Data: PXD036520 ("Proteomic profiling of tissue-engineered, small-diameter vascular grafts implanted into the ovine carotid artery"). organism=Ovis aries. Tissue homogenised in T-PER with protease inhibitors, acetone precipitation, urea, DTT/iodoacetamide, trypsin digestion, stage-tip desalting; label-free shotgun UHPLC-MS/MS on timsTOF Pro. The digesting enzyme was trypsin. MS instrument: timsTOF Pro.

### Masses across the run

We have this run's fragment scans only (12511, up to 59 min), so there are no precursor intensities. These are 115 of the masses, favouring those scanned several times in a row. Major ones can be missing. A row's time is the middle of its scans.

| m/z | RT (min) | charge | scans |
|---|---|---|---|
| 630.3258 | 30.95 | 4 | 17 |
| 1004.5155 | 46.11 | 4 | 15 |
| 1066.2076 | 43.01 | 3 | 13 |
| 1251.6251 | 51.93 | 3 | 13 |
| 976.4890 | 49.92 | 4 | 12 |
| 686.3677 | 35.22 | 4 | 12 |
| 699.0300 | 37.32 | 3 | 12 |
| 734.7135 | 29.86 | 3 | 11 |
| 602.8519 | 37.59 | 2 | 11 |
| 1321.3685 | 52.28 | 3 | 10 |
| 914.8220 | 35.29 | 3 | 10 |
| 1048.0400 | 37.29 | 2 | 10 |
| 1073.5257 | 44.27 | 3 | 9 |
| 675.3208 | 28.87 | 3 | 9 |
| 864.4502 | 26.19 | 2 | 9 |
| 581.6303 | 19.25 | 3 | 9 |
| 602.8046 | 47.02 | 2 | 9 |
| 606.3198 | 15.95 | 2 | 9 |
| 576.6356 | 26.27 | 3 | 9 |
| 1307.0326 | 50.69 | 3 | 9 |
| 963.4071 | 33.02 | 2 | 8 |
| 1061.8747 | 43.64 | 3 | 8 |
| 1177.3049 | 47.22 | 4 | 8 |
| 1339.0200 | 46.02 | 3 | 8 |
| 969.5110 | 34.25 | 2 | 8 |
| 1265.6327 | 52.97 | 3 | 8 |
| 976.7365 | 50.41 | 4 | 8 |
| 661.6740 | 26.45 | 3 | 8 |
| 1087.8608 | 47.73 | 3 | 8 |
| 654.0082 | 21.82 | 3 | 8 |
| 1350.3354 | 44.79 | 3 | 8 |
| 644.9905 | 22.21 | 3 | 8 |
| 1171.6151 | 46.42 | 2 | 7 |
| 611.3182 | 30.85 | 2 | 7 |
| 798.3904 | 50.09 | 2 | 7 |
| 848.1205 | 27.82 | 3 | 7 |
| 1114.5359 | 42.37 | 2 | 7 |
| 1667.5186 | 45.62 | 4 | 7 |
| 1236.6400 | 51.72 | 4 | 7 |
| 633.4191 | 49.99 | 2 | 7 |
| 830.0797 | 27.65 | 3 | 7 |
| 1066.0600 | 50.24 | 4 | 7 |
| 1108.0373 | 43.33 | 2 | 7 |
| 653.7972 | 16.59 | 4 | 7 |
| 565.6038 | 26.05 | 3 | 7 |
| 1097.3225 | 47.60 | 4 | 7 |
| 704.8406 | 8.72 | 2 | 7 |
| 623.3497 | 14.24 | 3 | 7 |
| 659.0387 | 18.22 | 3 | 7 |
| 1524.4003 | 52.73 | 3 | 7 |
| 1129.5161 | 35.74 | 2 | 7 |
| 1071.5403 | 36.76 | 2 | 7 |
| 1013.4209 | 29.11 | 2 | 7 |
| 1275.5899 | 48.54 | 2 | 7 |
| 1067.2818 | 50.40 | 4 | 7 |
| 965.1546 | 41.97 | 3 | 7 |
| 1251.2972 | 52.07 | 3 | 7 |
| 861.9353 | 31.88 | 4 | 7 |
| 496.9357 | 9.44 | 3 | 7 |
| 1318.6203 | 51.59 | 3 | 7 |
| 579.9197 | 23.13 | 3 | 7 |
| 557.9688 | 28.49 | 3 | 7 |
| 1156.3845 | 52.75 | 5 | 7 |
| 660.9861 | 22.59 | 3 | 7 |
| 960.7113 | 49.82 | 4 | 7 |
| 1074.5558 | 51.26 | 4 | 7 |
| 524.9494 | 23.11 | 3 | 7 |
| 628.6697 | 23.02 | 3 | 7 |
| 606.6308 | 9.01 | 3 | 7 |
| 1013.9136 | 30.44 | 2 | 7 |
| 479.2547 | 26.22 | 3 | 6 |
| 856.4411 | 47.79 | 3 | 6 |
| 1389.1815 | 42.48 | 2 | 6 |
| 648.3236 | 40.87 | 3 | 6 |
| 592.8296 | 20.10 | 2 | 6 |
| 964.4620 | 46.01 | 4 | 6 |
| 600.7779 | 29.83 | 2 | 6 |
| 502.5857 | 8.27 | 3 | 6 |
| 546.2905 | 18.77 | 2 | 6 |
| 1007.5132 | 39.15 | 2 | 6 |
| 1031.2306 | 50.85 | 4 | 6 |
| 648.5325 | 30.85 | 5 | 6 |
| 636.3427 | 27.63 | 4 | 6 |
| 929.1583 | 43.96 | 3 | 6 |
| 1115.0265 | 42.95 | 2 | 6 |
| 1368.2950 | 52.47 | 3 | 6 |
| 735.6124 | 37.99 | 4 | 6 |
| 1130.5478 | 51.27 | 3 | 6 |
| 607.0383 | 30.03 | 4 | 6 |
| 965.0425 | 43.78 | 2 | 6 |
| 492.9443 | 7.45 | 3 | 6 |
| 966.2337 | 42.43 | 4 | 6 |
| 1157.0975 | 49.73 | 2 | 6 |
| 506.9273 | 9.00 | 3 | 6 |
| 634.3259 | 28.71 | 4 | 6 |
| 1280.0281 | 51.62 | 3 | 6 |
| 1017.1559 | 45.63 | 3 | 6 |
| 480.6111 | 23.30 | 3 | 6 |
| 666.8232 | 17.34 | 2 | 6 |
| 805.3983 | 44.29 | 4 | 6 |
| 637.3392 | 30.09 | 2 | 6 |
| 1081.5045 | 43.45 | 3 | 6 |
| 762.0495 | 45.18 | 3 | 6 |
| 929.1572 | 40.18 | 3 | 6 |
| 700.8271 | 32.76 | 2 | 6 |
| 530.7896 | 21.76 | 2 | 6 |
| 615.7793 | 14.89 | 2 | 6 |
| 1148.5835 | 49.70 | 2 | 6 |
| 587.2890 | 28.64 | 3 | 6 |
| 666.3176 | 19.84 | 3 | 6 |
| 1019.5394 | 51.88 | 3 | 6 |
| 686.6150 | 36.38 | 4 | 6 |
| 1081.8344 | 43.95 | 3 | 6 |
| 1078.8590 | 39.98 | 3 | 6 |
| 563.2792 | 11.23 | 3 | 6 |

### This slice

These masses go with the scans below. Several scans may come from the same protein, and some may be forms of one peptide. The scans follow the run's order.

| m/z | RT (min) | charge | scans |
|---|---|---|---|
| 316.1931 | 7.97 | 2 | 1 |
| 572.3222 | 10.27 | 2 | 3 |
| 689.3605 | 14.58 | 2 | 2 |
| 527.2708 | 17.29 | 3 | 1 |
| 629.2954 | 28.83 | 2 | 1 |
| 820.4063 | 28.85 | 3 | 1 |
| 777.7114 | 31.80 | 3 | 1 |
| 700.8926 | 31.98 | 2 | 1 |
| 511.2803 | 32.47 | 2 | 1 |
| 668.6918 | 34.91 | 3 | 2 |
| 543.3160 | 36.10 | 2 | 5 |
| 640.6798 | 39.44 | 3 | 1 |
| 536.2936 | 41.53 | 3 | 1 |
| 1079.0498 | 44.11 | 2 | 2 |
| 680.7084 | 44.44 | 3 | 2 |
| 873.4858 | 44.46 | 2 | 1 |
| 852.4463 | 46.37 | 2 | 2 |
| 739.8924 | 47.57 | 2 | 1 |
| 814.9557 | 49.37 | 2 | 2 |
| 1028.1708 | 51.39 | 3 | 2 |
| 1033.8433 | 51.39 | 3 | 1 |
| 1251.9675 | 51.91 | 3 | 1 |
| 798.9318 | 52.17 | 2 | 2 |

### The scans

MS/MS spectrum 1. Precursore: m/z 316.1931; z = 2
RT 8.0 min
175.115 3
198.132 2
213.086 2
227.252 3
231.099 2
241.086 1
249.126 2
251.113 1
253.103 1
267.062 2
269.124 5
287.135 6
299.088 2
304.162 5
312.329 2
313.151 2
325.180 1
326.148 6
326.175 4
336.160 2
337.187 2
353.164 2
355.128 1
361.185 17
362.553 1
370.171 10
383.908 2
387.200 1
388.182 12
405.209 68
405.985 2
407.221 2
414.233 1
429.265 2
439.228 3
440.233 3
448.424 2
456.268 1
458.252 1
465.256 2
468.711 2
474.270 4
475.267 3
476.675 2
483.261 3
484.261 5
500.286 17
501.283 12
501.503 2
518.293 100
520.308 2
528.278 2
Candidate: unknown

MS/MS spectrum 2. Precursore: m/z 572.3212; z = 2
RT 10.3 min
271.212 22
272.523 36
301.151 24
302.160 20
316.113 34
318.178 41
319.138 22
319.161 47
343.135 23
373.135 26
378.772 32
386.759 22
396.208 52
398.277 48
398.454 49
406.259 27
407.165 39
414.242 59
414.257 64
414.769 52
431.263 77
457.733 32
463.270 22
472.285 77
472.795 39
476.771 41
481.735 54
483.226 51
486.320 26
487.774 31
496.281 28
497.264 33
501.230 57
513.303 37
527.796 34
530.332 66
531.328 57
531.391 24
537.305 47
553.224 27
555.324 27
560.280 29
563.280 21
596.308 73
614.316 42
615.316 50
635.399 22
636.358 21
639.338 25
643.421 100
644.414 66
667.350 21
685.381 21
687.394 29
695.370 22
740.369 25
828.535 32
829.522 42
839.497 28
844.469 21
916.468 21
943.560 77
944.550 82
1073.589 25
Candidate: no reliable match

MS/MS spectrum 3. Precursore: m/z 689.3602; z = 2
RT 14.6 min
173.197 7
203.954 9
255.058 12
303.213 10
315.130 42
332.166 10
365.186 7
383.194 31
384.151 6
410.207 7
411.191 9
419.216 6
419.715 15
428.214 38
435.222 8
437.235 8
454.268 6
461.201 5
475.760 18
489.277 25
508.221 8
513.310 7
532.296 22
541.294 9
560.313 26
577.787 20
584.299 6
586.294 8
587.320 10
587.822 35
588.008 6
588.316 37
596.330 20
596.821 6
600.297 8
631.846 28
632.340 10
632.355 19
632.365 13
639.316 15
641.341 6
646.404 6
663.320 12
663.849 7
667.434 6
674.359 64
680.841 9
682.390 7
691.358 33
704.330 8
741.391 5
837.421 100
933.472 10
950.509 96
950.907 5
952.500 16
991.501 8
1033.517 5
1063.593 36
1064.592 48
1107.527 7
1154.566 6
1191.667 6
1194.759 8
Candidate: DAQILYNAGEKR - 0.99
From: Annexin A3 (ANXA3, A0AC11B6B5)
Peak labels: {"y2+": 303.213, "b3+": 315.130, "b4-H2O+": 410.207, "b4-NH3+": 411.191, "y7++": 419.216, "b4+": 428.214, "y8++": 475.760, "y4+": 489.277, "y9++": 532.296, "b5+": 541.294, "y5+": 560.313, "y10-H2O++": 587.320, "y10-NH3++": 587.822, "y10++": 596.330, "y11++": 631.846, "y6+": 674.359, "prec-NH3++": 680.841, "y7+": 837.421, "y8-NH3+": 933.472, "y8+": 950.509, "y9+": 1063.593, "y10+": 1191.667}

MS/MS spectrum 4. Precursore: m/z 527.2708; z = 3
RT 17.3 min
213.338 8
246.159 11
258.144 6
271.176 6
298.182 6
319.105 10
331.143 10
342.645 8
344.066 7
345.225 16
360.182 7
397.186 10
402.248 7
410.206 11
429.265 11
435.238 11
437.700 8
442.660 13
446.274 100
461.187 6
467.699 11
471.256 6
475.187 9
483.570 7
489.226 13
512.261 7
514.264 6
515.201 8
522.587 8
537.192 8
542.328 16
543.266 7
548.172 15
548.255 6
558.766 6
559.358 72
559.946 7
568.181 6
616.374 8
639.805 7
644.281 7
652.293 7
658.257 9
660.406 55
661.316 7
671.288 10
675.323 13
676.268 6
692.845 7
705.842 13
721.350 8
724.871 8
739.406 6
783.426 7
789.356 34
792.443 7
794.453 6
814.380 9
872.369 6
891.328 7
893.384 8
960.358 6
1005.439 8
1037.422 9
Candidate: IKGC[+57.0215]TDNMTLTVAR - 0.99
From: Uncharacterized protein (JEQ12_011529, A0A6P7DB24)
Peak labels: {"y2+": 246.159, "y5-H2O++": 271.176, "y3+": 345.225, "y4+": 446.274, "y5-NH3+": 542.328, "b5-NH3+": 543.266, "b10-H2O++": 558.766, "y5+": 559.358, "y6+": 660.406, "b6+": 675.323, "b7+": 789.356}

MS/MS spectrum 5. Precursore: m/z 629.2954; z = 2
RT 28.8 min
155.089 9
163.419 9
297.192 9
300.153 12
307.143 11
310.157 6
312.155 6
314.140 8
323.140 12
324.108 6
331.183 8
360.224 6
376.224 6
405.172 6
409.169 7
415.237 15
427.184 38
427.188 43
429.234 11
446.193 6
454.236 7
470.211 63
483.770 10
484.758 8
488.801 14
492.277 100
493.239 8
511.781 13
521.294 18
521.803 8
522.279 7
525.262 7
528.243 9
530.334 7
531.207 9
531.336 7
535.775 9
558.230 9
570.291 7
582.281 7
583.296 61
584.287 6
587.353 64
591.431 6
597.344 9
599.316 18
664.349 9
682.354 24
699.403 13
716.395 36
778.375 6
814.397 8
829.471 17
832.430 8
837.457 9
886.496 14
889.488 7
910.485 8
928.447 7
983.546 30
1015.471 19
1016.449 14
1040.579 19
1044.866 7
Candidate: ELSDMVIYC[+57.0215]K - 0.99
From: Phospholipase C delta 1 (PLCD1, A0AC11CR09)
Peak labels: {"y2+": 307.143, "b3-H2O+": 312.155, "int. VIY": 376.224, "b4-H2O+": 427.184, "y3+": 470.211, "b5-H2O+": 558.230, "y4+": 583.296, "y5+": 682.354, "y7+": 928.447, "y8+": 1015.471}
Apparently also in the isolation window: AFGPGLEGGLVNK, 2+, precursor 629.84. Ions: y5+ 530.334, y6+ 587.353, y7+ 716.395, y11+ 1040.579

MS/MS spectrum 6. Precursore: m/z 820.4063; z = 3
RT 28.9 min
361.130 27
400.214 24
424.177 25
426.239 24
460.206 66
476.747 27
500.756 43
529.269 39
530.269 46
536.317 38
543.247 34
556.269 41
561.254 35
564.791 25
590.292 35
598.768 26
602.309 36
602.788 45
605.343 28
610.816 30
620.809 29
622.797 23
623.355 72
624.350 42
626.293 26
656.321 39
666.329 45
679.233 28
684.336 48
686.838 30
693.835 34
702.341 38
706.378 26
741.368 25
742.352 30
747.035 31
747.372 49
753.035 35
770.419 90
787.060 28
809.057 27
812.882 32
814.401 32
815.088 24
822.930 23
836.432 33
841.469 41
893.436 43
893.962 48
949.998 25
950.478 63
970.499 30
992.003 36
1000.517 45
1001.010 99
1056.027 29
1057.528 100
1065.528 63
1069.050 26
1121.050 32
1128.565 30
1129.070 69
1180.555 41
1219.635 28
Candidate: TTQETIDKTANQASEAFSGFGKK - 0.99
From: Adipogenesis regulatory factor (JEQ12_013041, A0A835ZRK7)
Peak labels: {"b4+": 460.206, "y9-H2O++": 476.747, "b9-H2O++": 500.756, "y10++": 529.269, "y5+": 536.317, "b5-H2O+": 543.247, "y11-NH3++": 556.269, "b5+": 561.254, "y11++": 564.791, "y6-H2O+": 605.343, "y6+": 623.355, "b6-H2O+": 656.321, "b12++": 666.329, "y7+": 770.419, "prec-H2O+++": 814.401, "y8+": 841.469, "y17++": 893.436, "y18++": 949.998, "y9+": 970.499, "y19-NH3++": 992.003, "y19++": 1000.517, "y19++ M+1": 1001.010, "y20-H2O++": 1056.027, "y10+": 1057.528, "y11+": 1128.565, "y21++": 1129.070}

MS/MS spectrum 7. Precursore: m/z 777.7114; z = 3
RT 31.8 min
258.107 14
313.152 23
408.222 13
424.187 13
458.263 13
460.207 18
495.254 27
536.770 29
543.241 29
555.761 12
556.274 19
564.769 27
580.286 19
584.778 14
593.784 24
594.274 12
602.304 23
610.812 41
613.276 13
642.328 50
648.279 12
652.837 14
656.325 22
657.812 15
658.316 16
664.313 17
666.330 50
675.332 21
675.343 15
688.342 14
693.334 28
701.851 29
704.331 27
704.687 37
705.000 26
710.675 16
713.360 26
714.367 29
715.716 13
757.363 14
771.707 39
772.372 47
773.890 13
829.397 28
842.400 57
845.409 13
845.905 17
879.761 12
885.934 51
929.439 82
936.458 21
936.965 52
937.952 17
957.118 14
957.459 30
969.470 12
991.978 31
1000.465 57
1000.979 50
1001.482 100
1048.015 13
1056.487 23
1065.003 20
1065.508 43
Against scan 6, this peptide measures about 128.08 Da lighter. Shared peaks include scan 6's b4+ and b12++. Moved by the same mass: that scan's y5+ to 408.222 (y4+ here), y7+ to 642.328 (y6+ here), y9+ to 842.400 (y8+ here), y10+ to 929.439 (y9+ here), y11+ to 1000.465 (y10+ here).
Candidate: TTQETIDKTANQASEAFSGFGK - 0.99
From: Adipogenesis regulatory factor (JEQ12_013041, A0A835ZRK7)
Peak labels: {"int. QE": 258.107, "b3-H2O+": 313.152, "y4+": 408.222, "int. TIDK": 458.263, "b4+": 460.207, "y5+": 495.254, "b10-NH3++": 536.770, "b5-H2O+": 543.241, "y11-H2O++": 555.761, "y11++": 564.769, "b11-NH3++": 593.784, "b11++": 602.304, "y12-NH3++": 613.276, "y6+": 642.328, "b6-H2O+": 656.325, "b12-NH3++": 657.812, "b12-NH3++ M+1": 658.316, "b12++": 666.330, "b13-NH3++": 693.334, "b13++": 701.851, "y7+": 713.360, "prec-H2O+++": 771.707, "y16++": 829.397, "y8+": 842.400, "b16++": 845.409, "b16++ M+1": 845.905, "y17++": 885.934, "y9+": 929.439, "y18++": 936.458, "y19-H2O++": 991.978, "y10+": 1000.465, "y19++": 1000.979, "b9-NH3+": 1001.482, "y20-NH3++": 1056.487, "y20++": 1065.003, "y20++ M+1": 1065.508}

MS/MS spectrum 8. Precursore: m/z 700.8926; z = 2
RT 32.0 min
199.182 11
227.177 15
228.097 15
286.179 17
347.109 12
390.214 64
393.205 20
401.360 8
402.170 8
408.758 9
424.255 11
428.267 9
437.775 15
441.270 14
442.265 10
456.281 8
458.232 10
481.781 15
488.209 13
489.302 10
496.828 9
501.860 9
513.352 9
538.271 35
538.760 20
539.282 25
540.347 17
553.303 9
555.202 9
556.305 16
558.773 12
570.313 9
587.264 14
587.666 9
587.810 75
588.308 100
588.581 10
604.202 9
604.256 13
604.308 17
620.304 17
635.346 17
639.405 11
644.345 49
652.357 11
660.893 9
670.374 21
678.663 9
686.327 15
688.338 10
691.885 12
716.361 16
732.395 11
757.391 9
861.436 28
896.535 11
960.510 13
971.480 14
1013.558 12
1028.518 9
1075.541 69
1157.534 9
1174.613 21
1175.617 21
Candidate: ILVDVEKVDWGK - 0.99
From: Glycogen phosphorylase, brain form (PYGB, Q5MIB6)
Peak labels: {"a2+": 199.182, "b2+": 227.177, "y3+": 390.214, "b4+": 441.270, "int. VEKV": 456.281, "y4-NH3+": 488.209, "y9++": 538.271, "b5+": 540.347, "y10++": 587.810, "y10++ M+1": 588.308, "y5+": 604.308, "y11-H2O++": 635.346, "y11++": 644.345, "prec-H2O++": 691.885, "y6+": 732.395, "y7+": 861.436, "b8+": 896.535, "y8+": 960.510, "y9+": 1075.541, "y10+": 1174.613, "y10+ M+1": 1175.617}

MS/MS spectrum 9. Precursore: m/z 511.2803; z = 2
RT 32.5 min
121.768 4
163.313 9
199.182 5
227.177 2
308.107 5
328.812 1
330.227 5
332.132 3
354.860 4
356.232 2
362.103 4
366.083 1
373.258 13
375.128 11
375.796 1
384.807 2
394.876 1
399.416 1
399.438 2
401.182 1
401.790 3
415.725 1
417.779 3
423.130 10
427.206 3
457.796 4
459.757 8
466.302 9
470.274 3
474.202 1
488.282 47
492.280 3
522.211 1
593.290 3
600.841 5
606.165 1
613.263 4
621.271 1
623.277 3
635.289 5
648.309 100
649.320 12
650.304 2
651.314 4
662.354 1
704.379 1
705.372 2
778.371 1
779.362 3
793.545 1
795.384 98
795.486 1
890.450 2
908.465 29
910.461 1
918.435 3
Candidate: ILFC[+57.0215]DVVR - 0.99
From: Phospholipase C delta 1 (PLCD1, A0AC11CR09)
Peak labels: {"a2+": 199.182, "b2+": 227.177, "int. FC[+57.0215]": 308.107, "b3-H2O+": 356.232, "y3+": 373.258, "y4-H2O+": 470.274, "int. C[+57.0215]DVV": 474.202, "y4+": 488.282, "y5+": 648.309, "y6+": 795.384, "y7-H2O+": 890.450, "y7+": 908.465}

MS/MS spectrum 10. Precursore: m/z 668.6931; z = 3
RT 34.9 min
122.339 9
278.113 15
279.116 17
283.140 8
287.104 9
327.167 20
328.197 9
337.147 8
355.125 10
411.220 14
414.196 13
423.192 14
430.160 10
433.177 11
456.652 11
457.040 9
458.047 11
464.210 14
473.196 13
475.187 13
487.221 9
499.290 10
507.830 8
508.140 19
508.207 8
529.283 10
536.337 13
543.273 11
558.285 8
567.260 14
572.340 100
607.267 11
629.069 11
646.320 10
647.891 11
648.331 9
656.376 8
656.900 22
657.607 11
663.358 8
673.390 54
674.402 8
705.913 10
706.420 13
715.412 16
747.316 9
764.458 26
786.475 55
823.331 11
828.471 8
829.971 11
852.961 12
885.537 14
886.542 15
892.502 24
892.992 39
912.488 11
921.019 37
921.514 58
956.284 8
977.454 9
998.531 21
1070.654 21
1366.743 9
Candidate: YGGAEVDELGKVLTPTQVK - 0.99
From: Phosphatidylethanolamine-binding protein 1 (JEQ12_007311, A0A6P7D8S1)
Peak labels: {"b3+": 278.113, "int. PTQ": 327.167, "y6-H2O++": 328.197, "y5+": 572.340, "y12-H2O++": 647.891, "y12++": 656.900, "y6+": 673.390, "y7+": 786.475, "y15++": 828.471, "y8+": 885.537, "y8+ M+1": 886.542, "y17++": 892.502, "y18-NH3++": 912.488, "y18++": 921.019, "y18++ M+1": 921.514, "y10+": 1070.654}

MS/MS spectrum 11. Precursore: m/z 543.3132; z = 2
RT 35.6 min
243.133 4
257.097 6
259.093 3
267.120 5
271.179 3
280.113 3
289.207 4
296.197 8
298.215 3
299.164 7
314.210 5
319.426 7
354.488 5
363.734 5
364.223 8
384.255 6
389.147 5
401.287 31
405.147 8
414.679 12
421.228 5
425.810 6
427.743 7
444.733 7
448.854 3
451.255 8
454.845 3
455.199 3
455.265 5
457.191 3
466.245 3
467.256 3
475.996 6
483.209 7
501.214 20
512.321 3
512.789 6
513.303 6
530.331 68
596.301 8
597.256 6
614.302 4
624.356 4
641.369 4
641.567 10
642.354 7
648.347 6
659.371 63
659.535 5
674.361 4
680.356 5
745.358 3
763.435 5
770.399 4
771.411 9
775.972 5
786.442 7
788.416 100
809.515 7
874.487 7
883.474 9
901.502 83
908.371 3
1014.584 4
Candidate: ALLEEELLR - 0.99
From: Synemin (SYNM, A0AC11AY81)
Peak labels: {"int. LE": 243.133, "int. EE": 259.093, "y2-NH3+": 271.179, "b3+": 298.215, "y3+": 401.287, "y7++": 451.255, "y4-H2O+": 512.321, "y4-NH3+": 513.303, "y4+": 530.331, "y5-H2O+": 641.369, "y5+": 659.371, "y6-H2O+": 770.399, "y6+": 788.416, "y7+": 901.502, "y8+": 1014.584}

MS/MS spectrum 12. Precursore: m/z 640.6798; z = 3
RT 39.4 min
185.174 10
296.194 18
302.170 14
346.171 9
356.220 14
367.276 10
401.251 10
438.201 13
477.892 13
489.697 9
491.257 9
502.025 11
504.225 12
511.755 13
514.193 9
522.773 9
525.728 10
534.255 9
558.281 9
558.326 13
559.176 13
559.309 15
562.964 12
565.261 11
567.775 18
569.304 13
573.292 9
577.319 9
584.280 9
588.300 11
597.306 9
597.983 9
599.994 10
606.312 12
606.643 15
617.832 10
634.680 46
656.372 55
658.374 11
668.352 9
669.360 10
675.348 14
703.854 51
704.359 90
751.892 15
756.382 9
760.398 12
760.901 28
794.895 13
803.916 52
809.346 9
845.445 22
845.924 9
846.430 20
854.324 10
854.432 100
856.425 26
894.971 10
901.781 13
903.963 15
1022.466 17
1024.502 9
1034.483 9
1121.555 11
Candidate: LVTSIGDIVNHDPIVGDR - 0.99
From: Glycogen phosphorylase, brain form (PYGB, Q5MIB6)
Peak labels: {"b3-H2O+": 296.194, "int. TSI": 302.170, "y9++": 511.755, "y11++": 617.832, "prec-H2O+++": 634.680, "y6+": 656.372, "b7-H2O+": 668.352, "y12++": 675.348, "y13++": 703.854, "y14-NH3++": 751.892, "y14++": 760.398, "y15-H2O++": 794.895, "y15++": 803.916, "y16-H2O++": 845.445, "y16-NH3++": 845.924, "y16++": 854.432, "y17-H2O++": 894.971, "y17++": 903.963, "y10+": 1121.555}

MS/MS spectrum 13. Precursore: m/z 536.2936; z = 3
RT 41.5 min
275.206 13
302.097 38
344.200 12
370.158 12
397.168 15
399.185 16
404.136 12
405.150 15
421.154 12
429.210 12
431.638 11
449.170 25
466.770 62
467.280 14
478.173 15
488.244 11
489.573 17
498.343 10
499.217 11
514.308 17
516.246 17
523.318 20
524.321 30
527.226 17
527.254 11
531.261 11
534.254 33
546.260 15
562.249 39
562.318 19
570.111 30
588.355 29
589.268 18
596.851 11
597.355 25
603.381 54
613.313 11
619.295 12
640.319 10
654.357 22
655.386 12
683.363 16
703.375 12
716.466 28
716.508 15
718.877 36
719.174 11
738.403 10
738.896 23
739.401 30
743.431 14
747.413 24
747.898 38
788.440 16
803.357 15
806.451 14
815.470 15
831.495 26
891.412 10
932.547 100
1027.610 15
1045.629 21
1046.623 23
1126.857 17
Candidate: IGEDFLTDLSQLKK - 0.99
From: Glycogen phosphorylase, brain form (PYGB, Q5MIB6)
Peak labels: {"y2+": 275.206, "int. GED": 302.097, "b4-H2O+": 397.168, "int. GEDF": 449.170, "y8++": 466.770, "y4-H2O+": 498.343, "y9-H2O++": 514.308, "y9++": 523.318, "a5+": 534.254, "b5+": 562.249, "y10++": 596.851, "y5+": 603.381, "y11++": 654.357, "y6+": 716.466, "y12++": 718.877, "y13-H2O++": 738.403, "y13-NH3++": 738.896, "y13-NH3++ M+1": 739.401, "y7+": 831.495, "b8+": 891.412, "y8+": 932.547, "y9-H2O+": 1027.610, "y9+": 1045.629, "y9+ M+1": 1046.623}

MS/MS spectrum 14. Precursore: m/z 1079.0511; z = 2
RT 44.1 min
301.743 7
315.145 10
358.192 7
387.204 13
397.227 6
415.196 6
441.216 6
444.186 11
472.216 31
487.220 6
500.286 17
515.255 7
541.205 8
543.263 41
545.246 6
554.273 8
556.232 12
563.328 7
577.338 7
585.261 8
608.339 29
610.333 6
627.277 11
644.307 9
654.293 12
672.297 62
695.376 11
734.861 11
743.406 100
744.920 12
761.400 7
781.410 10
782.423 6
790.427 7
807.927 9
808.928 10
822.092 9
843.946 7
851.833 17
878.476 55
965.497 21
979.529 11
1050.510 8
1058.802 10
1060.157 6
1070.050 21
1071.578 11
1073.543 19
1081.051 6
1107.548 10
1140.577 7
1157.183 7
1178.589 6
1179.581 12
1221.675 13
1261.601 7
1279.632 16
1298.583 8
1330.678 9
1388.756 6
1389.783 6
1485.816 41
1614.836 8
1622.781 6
Candidate: DIWGAEPPALQTPPPSLPRD - 0.99
From: Glycogen phosphorylase, brain form (PYGB, Q5MIB6)
Peak labels: {"int. WGA": 315.145, "y3+": 387.204, "b3+": 415.196, "int. WGAE": 444.186, "b4+": 472.216, "y4+": 500.286, "b5+": 543.263, "int. PPALQT": 608.339, "a6+": 644.307, "b6-H2O+": 654.293, "b6+": 672.297, "y14++": 743.406, "y7+": 781.410, "y15++": 807.927, "y8+": 878.476, "y9+": 979.529, "b10+": 1050.510, "prec-H2O++": 1070.050, "b11+": 1178.589, "b12-H2O+": 1261.601, "b12+": 1279.632, "y13+": 1388.756, "y14+": 1485.816, "y15+": 1614.836}

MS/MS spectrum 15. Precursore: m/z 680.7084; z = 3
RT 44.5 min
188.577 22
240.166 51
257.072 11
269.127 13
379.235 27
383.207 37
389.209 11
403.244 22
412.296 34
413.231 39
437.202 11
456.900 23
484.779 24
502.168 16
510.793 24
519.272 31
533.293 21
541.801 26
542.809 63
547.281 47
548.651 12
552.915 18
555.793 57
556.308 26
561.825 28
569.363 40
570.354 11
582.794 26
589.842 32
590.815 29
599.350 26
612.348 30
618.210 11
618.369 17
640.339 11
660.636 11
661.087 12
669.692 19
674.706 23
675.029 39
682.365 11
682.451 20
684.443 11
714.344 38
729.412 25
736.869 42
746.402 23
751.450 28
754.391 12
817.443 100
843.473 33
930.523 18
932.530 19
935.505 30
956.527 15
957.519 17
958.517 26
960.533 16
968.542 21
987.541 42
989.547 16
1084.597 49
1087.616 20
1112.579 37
Candidate: RWLLLC[+57.0215]NPGLAETIVER - 0.90
From: Glycogen phosphorylase, brain form (PYGB, Q5MIB6)
Peak labels: {"int. NPG": 269.127, "b6-NH3++": 413.231, "y10++": 542.809, "b9-NH3++": 547.281, "b9++": 555.793, "b4+": 569.363, "y11-H2O++": 590.815, "y5-H2O+": 599.350, "b10++": 612.348, "prec-H2O+++": 674.706, "prec-NH3+++": 675.029, "b5+": 682.451, "y6+": 746.402, "b13-NH3++": 754.391, "y7+": 817.443, "y8+": 930.523, "b7+": 956.527, "y9+": 987.541, "y10+": 1084.597}

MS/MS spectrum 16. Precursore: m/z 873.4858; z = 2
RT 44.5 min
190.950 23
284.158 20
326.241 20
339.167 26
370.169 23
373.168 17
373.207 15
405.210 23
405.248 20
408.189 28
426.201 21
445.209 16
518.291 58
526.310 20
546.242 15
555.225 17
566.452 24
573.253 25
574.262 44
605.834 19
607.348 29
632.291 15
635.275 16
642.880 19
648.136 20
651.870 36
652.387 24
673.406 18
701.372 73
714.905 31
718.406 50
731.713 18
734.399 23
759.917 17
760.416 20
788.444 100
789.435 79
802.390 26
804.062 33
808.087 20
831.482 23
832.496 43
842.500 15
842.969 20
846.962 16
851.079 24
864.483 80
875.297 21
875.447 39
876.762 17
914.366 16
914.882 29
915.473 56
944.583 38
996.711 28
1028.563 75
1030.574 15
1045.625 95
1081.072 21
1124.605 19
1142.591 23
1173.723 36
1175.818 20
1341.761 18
Candidate: GIGTDEKTLISILTER - 0.99
From: Annexin A3 (ANXA3, A0AC11B6B5)
Peak labels: {"y3+": 405.210, "b5-H2O+": 426.201, "y4+": 518.291, "b6+": 573.253, "b12-H2O++": 605.834, "y11-H2O++": 642.880, "y6-NH3+": 701.372, "y6+": 718.406, "y13++": 759.917, "y13++ M+1": 760.416, "y14++": 788.444, "b8+": 802.390, "y7+": 831.482, "prec-H2O++": 864.483, "b9+": 915.473, "y8+": 944.583, "b10+": 1028.563, "y9+": 1045.625, "y10+": 1173.723, "b13+": 1341.761}

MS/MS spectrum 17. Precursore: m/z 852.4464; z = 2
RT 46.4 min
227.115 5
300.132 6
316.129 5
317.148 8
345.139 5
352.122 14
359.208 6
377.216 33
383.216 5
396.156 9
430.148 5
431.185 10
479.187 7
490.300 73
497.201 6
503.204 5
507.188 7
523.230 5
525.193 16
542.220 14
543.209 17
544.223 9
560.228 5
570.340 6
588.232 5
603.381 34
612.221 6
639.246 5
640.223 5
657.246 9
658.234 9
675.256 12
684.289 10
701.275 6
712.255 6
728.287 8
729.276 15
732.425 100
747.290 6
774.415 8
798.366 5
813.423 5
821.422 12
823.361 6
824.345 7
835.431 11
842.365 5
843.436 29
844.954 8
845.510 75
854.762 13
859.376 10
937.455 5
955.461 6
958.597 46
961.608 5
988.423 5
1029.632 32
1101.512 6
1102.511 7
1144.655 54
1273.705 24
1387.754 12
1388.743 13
Candidate: GTGTNEDALIEILTTR - 0.99
From: Annexin A3 (ANXA3, A0AC11B6B5)
Peak labels: {"b4+": 317.148, "int. TNE": 345.139, "y3-H2O+": 359.208, "y3+": 377.216, "b5+": 431.185, "y4+": 490.300, "b6-H2O+": 542.220, "b6-NH3+": 543.209, "b6+": 560.228, "y5+": 603.381, "b7-H2O+": 657.246, "b7-NH3+": 658.234, "b7+": 675.256, "b8-H2O+": 728.287, "b8-NH3+": 729.276, "y6+": 732.425, "b9-NH3+": 842.365, "prec-H2O++": 843.436, "y7+": 845.510, "b9+": 859.376, "y8+": 958.597, "y9+": 1029.632, "b11+": 1101.512, "b11+ M+1": 1102.511, "y10+": 1144.655, "y11+": 1273.705, "y12+": 1387.754}

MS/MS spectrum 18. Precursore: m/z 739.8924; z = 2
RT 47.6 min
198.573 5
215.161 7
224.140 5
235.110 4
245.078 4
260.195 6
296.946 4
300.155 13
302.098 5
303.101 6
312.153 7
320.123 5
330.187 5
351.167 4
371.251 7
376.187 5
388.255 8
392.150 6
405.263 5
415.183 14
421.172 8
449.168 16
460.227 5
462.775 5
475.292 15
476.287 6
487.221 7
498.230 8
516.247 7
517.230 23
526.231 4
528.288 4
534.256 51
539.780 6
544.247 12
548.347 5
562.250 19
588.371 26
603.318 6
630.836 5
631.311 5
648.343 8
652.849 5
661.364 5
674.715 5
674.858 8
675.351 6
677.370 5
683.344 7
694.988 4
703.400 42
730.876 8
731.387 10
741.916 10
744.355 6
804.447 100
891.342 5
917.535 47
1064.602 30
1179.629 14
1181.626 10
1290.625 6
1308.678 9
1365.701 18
Against scan 13, the neutral mass is about 128.09 Da lighter. Shared peaks include that scan's b5+. Moved by the same mass: scan 13's y5+ to 475.292 (y4+ here), y6+ to 588.371 (y5+ here), y7+ to 703.400 (y6+ here), y8+ to 804.447 (y7+ here), y9+ to 917.535 (y8+ here).
Candidate: IGEDFLTDLSQLK - 0.99
From: Glycogen phosphorylase, brain form (PYGB, Q5MIB6)
Peak labels: {"int. ED": 245.078, "y2+": 260.195, "b3+": 300.155, "int. GED": 302.098, "int. DFL": 376.187, "y3+": 388.255, "b4+": 415.183, "int. GEDF": 449.168, "y4+": 475.292, "a5+": 534.256, "b5-H2O+": 544.247, "b5+": 562.250, "y5+": 588.371, "y12++": 683.344, "y6+": 703.400, "prec-H2O++": 730.876, "prec-NH3++": 731.387, "y7+": 804.447, "y8+": 917.535, "y9+": 1064.602, "y10+": 1179.629, "y11+": 1308.678, "y12+": 1365.701}

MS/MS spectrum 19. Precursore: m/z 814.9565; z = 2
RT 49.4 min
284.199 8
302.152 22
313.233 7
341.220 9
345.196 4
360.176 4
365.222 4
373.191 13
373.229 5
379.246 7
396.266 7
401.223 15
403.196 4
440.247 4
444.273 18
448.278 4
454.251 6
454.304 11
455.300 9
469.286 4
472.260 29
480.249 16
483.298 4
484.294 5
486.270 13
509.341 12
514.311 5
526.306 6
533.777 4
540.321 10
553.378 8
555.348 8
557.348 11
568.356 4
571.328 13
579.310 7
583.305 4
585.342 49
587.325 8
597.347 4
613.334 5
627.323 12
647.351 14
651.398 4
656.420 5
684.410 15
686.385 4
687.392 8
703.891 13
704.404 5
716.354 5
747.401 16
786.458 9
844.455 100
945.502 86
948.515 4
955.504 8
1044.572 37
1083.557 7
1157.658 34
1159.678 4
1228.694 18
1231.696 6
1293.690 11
Candidate: GLMVALVTPPAVFDAK - 0.99
From: Annexin A3 (ANXA3, A0AC11B6B5)
Peak labels: {"int. VAL": 284.199, "b3+": 302.152, "a4+": 373.229, "b4+": 401.223, "b5-H2O+": 454.251, "b5+": 472.260, "y4+": 480.249, "a6+": 557.348, "y5+": 579.310, "b6+": 585.342, "a7+": 656.420, "b7+": 684.410, "y7+": 747.401, "y8+": 844.455, "y9+": 945.502, "y10+": 1044.572, "y11+": 1157.658, "y12+": 1228.694}

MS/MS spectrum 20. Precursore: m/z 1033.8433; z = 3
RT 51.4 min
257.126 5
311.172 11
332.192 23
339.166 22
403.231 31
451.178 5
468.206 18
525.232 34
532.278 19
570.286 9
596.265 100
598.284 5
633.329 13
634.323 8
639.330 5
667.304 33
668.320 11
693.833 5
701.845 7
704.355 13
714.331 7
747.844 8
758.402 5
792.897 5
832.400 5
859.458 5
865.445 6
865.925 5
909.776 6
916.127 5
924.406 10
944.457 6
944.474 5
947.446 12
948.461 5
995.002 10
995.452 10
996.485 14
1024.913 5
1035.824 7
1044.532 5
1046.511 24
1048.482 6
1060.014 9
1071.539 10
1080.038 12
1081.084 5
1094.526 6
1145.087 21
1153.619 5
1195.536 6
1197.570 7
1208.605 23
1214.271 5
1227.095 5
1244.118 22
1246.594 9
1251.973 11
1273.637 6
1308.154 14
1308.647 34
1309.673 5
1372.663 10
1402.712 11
Candidate: QQVEGAAQEAVTSAGTAVQQVVDQATEAGQK - 0.99
From: Adipogenesis regulatory factor (JEQ12_013041, A0A835ZRK7)
Peak labels: {"b2+": 257.126, "y3+": 332.192, "b3-NH3+": 339.166, "y4+": 403.231, "b4-NH3+": 468.206, "b5-NH3+": 525.232, "y5+": 532.278, "b6-NH3+": 596.265, "y6+": 633.329, "b7-NH3+": 667.304, "y7+": 704.355, "y8+": 832.400, "y17++": 865.445, "b9-NH3+": 924.406, "y19++": 944.474, "y9+": 947.446, "y20++": 995.002, "b10-NH3+": 995.452, "y21++": 1044.532, "y10+": 1046.511, "y22-NH3++": 1071.539, "y22++": 1080.038, "b11-NH3+": 1094.526, "b12-NH3+": 1195.536, "y24++": 1208.605, "y25++": 1244.118, "y12+": 1273.637, "y27++": 1308.154, "y27++ M+1": 1308.647, "y28++": 1372.663}

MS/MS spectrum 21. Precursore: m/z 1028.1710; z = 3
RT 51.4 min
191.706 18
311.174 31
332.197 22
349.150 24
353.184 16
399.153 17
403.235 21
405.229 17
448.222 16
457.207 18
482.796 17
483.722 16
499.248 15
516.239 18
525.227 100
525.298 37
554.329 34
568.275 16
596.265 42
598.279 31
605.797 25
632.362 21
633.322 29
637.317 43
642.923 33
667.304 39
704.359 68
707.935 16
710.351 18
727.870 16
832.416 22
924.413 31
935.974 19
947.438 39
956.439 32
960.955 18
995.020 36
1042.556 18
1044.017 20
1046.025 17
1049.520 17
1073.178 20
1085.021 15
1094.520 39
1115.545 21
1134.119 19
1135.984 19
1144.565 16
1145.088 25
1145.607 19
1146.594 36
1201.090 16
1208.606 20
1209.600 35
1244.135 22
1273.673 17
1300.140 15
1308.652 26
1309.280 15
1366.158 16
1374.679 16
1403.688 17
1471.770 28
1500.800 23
Compared with scan 20, this peptide measures about 17.02 Da lighter. Recurring here: that scan's y3+, y4+, y6+, y7+, y8+, y9+, y24++ and y25++.
Candidate: [-17.0265]-QQVEGAAQEAVTSAGTAVQQVVDQATEAGQK - 0.90
From: Adipogenesis regulatory factor (JEQ12_013041, A0A835ZRK7)
Peak labels: {"a3+": 311.174, "y3+": 332.197, "y4+": 403.235, "b5+": 525.227, "a6+": 568.275, "b6+": 596.265, "y6+": 633.322, "y12++": 637.317, "b7+": 667.304, "y7+": 704.359, "y8+": 832.416, "b9+": 924.413, "y19-NH3++": 935.974, "y9+": 947.438, "b11+": 1094.520, "y23++": 1144.565, "y24++": 1208.606, "y25++": 1244.135}

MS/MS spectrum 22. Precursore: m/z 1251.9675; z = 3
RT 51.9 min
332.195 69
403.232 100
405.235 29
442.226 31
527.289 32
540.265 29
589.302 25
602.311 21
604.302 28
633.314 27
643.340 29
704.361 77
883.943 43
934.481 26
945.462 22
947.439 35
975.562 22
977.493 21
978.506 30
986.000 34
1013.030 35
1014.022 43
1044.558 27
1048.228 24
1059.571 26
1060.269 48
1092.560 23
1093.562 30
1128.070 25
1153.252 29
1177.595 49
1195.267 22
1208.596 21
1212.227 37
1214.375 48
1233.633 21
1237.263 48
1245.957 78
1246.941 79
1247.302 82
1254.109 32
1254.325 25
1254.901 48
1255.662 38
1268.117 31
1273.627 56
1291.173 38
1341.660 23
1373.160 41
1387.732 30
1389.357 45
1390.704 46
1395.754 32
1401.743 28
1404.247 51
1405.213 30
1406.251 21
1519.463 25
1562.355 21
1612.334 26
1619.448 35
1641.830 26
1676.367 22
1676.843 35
Against scan 20, the neutral mass is about 654.37 Da heavier. The peaks in common include that scan's y3+, y4+, y6+, y7+, y9+, y12+ and y24++.
Candidate: GLQDLKQQVEGAAQEAVTSAGTAVQQVVDQATEAGQK - 0.90
From: Adipogenesis regulatory factor (JEQ12_013041, A0A835ZRK7)
Peak labels: {"y3+": 332.195, "y4+": 403.232, "b5+": 527.289, "y6+": 633.314, "y7+": 704.361, "y9+": 947.439, "b19++": 977.493, "y20-H2O++": 986.000, "b20++": 1013.030, "y21++": 1044.558, "y35+++": 1195.267, "y24++": 1208.596, "prec-H2O+++": 1245.957, "y12+": 1273.627, "b28++": 1404.247, "b33++": 1676.367}

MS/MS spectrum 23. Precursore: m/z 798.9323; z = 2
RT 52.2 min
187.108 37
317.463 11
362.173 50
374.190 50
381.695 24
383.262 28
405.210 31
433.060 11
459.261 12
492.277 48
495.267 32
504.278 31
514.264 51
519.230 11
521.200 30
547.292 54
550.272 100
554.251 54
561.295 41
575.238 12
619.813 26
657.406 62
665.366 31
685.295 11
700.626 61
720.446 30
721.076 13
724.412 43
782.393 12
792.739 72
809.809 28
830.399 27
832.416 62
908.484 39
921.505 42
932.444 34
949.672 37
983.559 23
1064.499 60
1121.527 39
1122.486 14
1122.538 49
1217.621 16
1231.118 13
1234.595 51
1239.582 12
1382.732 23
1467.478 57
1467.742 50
Candidate: no confident match

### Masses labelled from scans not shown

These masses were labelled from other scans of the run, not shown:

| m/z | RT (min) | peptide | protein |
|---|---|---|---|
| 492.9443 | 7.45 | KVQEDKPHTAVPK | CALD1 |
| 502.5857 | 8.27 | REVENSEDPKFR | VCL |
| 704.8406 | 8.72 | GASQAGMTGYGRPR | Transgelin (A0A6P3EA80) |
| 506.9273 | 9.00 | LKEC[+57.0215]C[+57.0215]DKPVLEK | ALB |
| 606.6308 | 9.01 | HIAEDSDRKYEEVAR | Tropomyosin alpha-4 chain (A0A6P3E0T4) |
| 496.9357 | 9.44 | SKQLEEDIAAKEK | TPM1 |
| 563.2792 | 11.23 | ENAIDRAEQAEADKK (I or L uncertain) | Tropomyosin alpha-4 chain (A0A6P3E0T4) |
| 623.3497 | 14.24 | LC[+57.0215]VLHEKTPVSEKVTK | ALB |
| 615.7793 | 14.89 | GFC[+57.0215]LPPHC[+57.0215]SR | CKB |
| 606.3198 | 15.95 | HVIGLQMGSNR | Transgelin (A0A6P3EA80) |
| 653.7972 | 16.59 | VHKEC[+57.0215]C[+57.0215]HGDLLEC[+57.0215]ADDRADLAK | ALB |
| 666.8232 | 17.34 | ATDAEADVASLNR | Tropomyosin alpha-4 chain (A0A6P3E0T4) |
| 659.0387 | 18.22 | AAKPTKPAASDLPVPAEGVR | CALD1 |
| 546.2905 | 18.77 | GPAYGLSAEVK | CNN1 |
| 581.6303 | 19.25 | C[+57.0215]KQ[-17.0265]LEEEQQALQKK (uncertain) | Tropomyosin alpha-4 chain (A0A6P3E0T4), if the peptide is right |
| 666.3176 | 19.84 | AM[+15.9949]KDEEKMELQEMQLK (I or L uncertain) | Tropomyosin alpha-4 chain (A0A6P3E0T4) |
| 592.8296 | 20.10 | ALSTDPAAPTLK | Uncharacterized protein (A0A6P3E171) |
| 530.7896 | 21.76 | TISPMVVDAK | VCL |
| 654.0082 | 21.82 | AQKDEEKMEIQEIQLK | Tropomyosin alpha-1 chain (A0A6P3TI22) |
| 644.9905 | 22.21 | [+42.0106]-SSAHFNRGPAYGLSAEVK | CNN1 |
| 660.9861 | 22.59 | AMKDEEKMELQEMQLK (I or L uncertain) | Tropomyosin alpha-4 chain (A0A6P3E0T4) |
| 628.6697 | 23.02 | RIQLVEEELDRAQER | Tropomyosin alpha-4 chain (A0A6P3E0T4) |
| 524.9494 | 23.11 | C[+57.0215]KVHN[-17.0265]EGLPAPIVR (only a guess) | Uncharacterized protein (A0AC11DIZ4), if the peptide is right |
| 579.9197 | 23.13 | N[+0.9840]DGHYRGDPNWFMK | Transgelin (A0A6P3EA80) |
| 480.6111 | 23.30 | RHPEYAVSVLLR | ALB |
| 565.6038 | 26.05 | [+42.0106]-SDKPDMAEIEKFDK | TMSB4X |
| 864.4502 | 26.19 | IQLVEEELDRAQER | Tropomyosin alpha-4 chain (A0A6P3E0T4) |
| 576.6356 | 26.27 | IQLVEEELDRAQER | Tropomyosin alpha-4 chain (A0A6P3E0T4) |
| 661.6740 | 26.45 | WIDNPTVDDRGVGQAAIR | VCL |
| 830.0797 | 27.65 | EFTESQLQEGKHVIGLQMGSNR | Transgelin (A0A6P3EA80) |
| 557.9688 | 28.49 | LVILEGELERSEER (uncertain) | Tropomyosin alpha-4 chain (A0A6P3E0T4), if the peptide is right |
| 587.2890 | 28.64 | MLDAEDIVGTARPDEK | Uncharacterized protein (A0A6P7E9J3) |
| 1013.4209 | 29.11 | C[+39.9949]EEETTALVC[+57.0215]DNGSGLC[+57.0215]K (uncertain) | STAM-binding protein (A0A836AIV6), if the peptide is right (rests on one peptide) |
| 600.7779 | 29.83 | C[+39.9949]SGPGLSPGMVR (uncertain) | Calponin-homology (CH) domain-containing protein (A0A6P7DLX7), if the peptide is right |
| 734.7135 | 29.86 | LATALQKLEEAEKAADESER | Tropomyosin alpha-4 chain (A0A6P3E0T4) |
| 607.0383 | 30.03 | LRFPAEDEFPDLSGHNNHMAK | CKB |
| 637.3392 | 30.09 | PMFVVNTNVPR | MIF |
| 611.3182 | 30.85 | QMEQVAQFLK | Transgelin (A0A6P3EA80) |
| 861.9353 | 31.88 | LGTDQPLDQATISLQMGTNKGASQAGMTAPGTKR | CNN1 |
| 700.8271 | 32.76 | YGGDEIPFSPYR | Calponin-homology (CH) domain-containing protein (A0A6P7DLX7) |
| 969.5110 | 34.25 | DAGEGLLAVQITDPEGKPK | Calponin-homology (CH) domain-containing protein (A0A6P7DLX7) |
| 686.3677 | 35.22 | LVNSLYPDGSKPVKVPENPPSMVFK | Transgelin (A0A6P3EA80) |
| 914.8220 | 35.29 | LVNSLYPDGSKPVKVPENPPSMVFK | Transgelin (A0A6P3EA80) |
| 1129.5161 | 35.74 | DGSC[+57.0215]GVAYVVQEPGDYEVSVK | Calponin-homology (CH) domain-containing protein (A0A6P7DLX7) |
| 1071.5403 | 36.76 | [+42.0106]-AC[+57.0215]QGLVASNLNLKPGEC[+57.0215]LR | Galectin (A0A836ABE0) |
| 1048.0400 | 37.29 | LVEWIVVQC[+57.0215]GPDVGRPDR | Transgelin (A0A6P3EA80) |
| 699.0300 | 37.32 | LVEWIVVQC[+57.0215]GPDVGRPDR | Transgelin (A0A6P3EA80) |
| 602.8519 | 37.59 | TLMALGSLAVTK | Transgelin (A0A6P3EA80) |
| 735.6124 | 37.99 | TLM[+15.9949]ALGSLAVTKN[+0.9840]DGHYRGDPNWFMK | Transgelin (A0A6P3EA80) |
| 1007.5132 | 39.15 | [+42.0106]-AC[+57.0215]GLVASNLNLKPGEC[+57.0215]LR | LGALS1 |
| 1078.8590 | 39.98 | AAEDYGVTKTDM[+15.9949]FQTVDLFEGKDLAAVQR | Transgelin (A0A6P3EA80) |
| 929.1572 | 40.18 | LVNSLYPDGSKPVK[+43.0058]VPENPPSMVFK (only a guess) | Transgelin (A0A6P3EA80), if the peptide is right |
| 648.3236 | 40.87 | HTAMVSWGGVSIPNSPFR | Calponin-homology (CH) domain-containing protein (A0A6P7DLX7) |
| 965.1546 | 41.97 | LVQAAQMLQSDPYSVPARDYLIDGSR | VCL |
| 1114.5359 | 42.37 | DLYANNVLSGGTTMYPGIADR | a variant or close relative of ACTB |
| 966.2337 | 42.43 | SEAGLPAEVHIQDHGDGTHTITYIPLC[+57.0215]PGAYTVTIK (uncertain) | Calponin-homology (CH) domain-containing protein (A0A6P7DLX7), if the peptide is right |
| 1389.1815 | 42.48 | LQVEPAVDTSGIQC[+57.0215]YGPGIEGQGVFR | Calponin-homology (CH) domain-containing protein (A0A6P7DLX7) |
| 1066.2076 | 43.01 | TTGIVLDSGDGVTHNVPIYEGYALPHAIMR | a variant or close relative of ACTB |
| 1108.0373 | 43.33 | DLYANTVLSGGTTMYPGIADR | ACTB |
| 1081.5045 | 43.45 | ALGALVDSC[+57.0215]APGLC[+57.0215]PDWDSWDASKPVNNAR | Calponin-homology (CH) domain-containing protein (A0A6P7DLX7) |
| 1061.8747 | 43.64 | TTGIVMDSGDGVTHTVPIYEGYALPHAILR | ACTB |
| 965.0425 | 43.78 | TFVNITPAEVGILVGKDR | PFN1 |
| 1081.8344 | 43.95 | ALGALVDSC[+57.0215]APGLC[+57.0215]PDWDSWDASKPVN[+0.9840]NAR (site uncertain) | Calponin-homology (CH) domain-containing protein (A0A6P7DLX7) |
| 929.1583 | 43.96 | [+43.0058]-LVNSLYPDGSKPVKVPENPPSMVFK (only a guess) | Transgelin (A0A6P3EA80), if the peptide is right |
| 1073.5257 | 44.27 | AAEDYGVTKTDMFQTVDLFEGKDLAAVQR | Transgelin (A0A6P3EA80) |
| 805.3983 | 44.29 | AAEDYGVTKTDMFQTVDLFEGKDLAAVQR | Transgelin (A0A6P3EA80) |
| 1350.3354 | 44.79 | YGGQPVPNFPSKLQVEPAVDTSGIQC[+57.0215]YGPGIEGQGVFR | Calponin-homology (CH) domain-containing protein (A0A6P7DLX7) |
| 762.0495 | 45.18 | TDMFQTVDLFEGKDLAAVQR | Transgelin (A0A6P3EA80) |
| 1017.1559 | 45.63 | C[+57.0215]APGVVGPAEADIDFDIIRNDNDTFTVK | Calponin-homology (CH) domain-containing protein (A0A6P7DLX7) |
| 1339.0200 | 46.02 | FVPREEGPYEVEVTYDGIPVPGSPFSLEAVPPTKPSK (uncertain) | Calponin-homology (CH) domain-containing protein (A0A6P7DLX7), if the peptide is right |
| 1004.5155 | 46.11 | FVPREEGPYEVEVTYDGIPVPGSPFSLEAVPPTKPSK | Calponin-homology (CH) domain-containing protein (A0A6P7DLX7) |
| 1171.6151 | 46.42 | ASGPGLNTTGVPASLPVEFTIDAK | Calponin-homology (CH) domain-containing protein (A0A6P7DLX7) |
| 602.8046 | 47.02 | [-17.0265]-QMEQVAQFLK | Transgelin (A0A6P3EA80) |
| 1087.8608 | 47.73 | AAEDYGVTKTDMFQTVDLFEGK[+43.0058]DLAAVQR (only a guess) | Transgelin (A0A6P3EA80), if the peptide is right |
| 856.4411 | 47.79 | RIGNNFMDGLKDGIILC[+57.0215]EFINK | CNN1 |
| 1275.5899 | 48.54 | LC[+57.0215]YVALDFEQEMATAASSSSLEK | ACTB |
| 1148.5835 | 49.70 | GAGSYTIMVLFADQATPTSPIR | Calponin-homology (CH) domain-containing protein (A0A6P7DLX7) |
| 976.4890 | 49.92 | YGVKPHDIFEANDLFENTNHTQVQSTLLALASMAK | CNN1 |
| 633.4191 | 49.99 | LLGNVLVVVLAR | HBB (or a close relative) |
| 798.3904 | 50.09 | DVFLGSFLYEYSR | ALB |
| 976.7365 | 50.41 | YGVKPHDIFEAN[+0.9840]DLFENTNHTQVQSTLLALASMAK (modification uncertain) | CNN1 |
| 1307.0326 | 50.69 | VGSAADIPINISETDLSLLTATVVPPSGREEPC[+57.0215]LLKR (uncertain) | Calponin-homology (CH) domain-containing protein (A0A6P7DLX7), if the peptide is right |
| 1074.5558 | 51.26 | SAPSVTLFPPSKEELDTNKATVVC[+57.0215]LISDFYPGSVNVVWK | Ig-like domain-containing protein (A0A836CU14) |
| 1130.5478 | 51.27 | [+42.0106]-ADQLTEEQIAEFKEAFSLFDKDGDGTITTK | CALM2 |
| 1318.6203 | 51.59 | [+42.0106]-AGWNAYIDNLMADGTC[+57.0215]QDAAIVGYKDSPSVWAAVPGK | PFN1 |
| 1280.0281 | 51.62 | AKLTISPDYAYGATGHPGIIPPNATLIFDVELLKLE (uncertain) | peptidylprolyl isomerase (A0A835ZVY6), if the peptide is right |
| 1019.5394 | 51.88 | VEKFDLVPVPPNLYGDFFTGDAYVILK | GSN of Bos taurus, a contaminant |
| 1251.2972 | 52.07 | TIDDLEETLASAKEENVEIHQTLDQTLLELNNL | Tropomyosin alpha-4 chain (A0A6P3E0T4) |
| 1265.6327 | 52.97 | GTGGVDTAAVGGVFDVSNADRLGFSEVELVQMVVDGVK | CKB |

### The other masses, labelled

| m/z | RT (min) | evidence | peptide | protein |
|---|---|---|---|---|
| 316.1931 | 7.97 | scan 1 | unlabelled | - |
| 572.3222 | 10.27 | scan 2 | unlabelled | - |
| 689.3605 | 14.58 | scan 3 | DAQILYNAGEKR | ANXA3 |
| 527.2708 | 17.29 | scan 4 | IKGC[+57.0215]TDNMTLTVAR | Uncharacterized protein (A0A6P7DB24) |
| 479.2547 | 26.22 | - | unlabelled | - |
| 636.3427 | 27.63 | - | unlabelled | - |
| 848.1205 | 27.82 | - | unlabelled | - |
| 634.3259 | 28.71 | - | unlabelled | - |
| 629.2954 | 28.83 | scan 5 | ELSDMVIYC[+57.0215]K | PLCD1 |
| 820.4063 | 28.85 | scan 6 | TTQETIDKTANQASEAFSGFGKK | Adipogenesis regulatory factor (A0A835ZRK7) |
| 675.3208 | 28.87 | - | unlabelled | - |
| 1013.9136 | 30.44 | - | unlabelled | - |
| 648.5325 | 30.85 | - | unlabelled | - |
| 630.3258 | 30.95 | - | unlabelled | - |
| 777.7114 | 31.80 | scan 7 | TTQETIDKTANQASEAFSGFGK | Adipogenesis regulatory factor (A0A835ZRK7) |
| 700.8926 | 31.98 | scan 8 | ILVDVEKVDWGK | PYGB |
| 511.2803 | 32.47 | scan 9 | ILFC[+57.0215]DVVR | PLCD1 |
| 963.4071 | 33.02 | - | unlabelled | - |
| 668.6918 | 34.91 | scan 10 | YGGAEVDELGKVLTPTQVK | Phosphatidylethanolamine-binding protein 1 (A0A6P7D8S1) |
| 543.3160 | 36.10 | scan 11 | ALLEEELLR | SYNM |
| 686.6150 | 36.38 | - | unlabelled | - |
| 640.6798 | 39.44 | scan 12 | LVTSIGDIVNHDPIVGDR | PYGB |
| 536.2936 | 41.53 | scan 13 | IGEDFLTDLSQLKK | PYGB |
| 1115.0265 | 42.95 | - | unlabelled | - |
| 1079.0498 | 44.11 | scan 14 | DIWGAEPPALQTPPPSLPRD | PYGB |
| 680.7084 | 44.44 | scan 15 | RWLLLC[+57.0215]NPGLAETIVER | PYGB |
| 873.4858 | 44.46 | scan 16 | GIGTDEKTLISILTER | ANXA3 |
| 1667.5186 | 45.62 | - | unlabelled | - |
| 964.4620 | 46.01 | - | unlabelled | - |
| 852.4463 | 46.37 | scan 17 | GTGTNEDALIEILTTR | ANXA3 |
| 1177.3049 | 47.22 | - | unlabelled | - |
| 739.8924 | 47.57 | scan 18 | IGEDFLTDLSQLK | PYGB |
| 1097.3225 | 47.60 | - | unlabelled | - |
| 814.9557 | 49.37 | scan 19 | GLMVALVTPPAVFDAK | ANXA3 |
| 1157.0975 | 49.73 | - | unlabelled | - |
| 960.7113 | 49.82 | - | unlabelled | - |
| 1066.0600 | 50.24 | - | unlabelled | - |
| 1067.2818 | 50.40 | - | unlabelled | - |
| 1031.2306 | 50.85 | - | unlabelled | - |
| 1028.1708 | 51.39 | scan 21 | [-17.0265]-QQVEGAAQEAVTSAGTAVQQVVDQATEAGQK | Adipogenesis regulatory factor (A0A835ZRK7) |
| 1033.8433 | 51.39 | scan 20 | QQVEGAAQEAVTSAGTAVQQVVDQATEAGQK | Adipogenesis regulatory factor (A0A835ZRK7) |
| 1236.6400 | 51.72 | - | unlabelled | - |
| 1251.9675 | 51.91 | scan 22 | GLQDLKQQVEGAAQEAVTSAGTAVQQVVDQATEAGQK | Adipogenesis regulatory factor (A0A835ZRK7) |
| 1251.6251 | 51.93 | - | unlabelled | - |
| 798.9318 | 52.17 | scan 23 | unlabelled | - |
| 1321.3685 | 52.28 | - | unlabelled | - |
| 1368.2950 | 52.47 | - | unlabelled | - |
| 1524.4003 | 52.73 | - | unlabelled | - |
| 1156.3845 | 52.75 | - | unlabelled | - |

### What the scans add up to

- Scans 3, 16, 17 and 19: 4 peptides of Annexin A3 (ANXA3, A0AC11B6B5). These scans cover residues 33-48, 82-97, 105-120 and 178-189 of its 323 residues.
- Scans 5 and 9: 2 peptides of Phospholipase C delta 1 (PLCD1, A0AC11CR09). These scans cover residues 389-396 and 516-525 of its 781 residues.
- Scans 6, 7, 20, 21 and 22: 4 peptides of Adipogenesis regulatory factor (JEQ12_013041, A0A835ZRK7). These scans cover residues 5-41 and 49-71 of its 76 residues.
- Scans 8, 12, 13, 14, 15 and 18: 6 peptides of Glycogen phosphorylase, brain form (PYGB, Q5MIB6). These scans cover residues 353-364, 491-521, 623-640 and 824-843 of its 843 residues.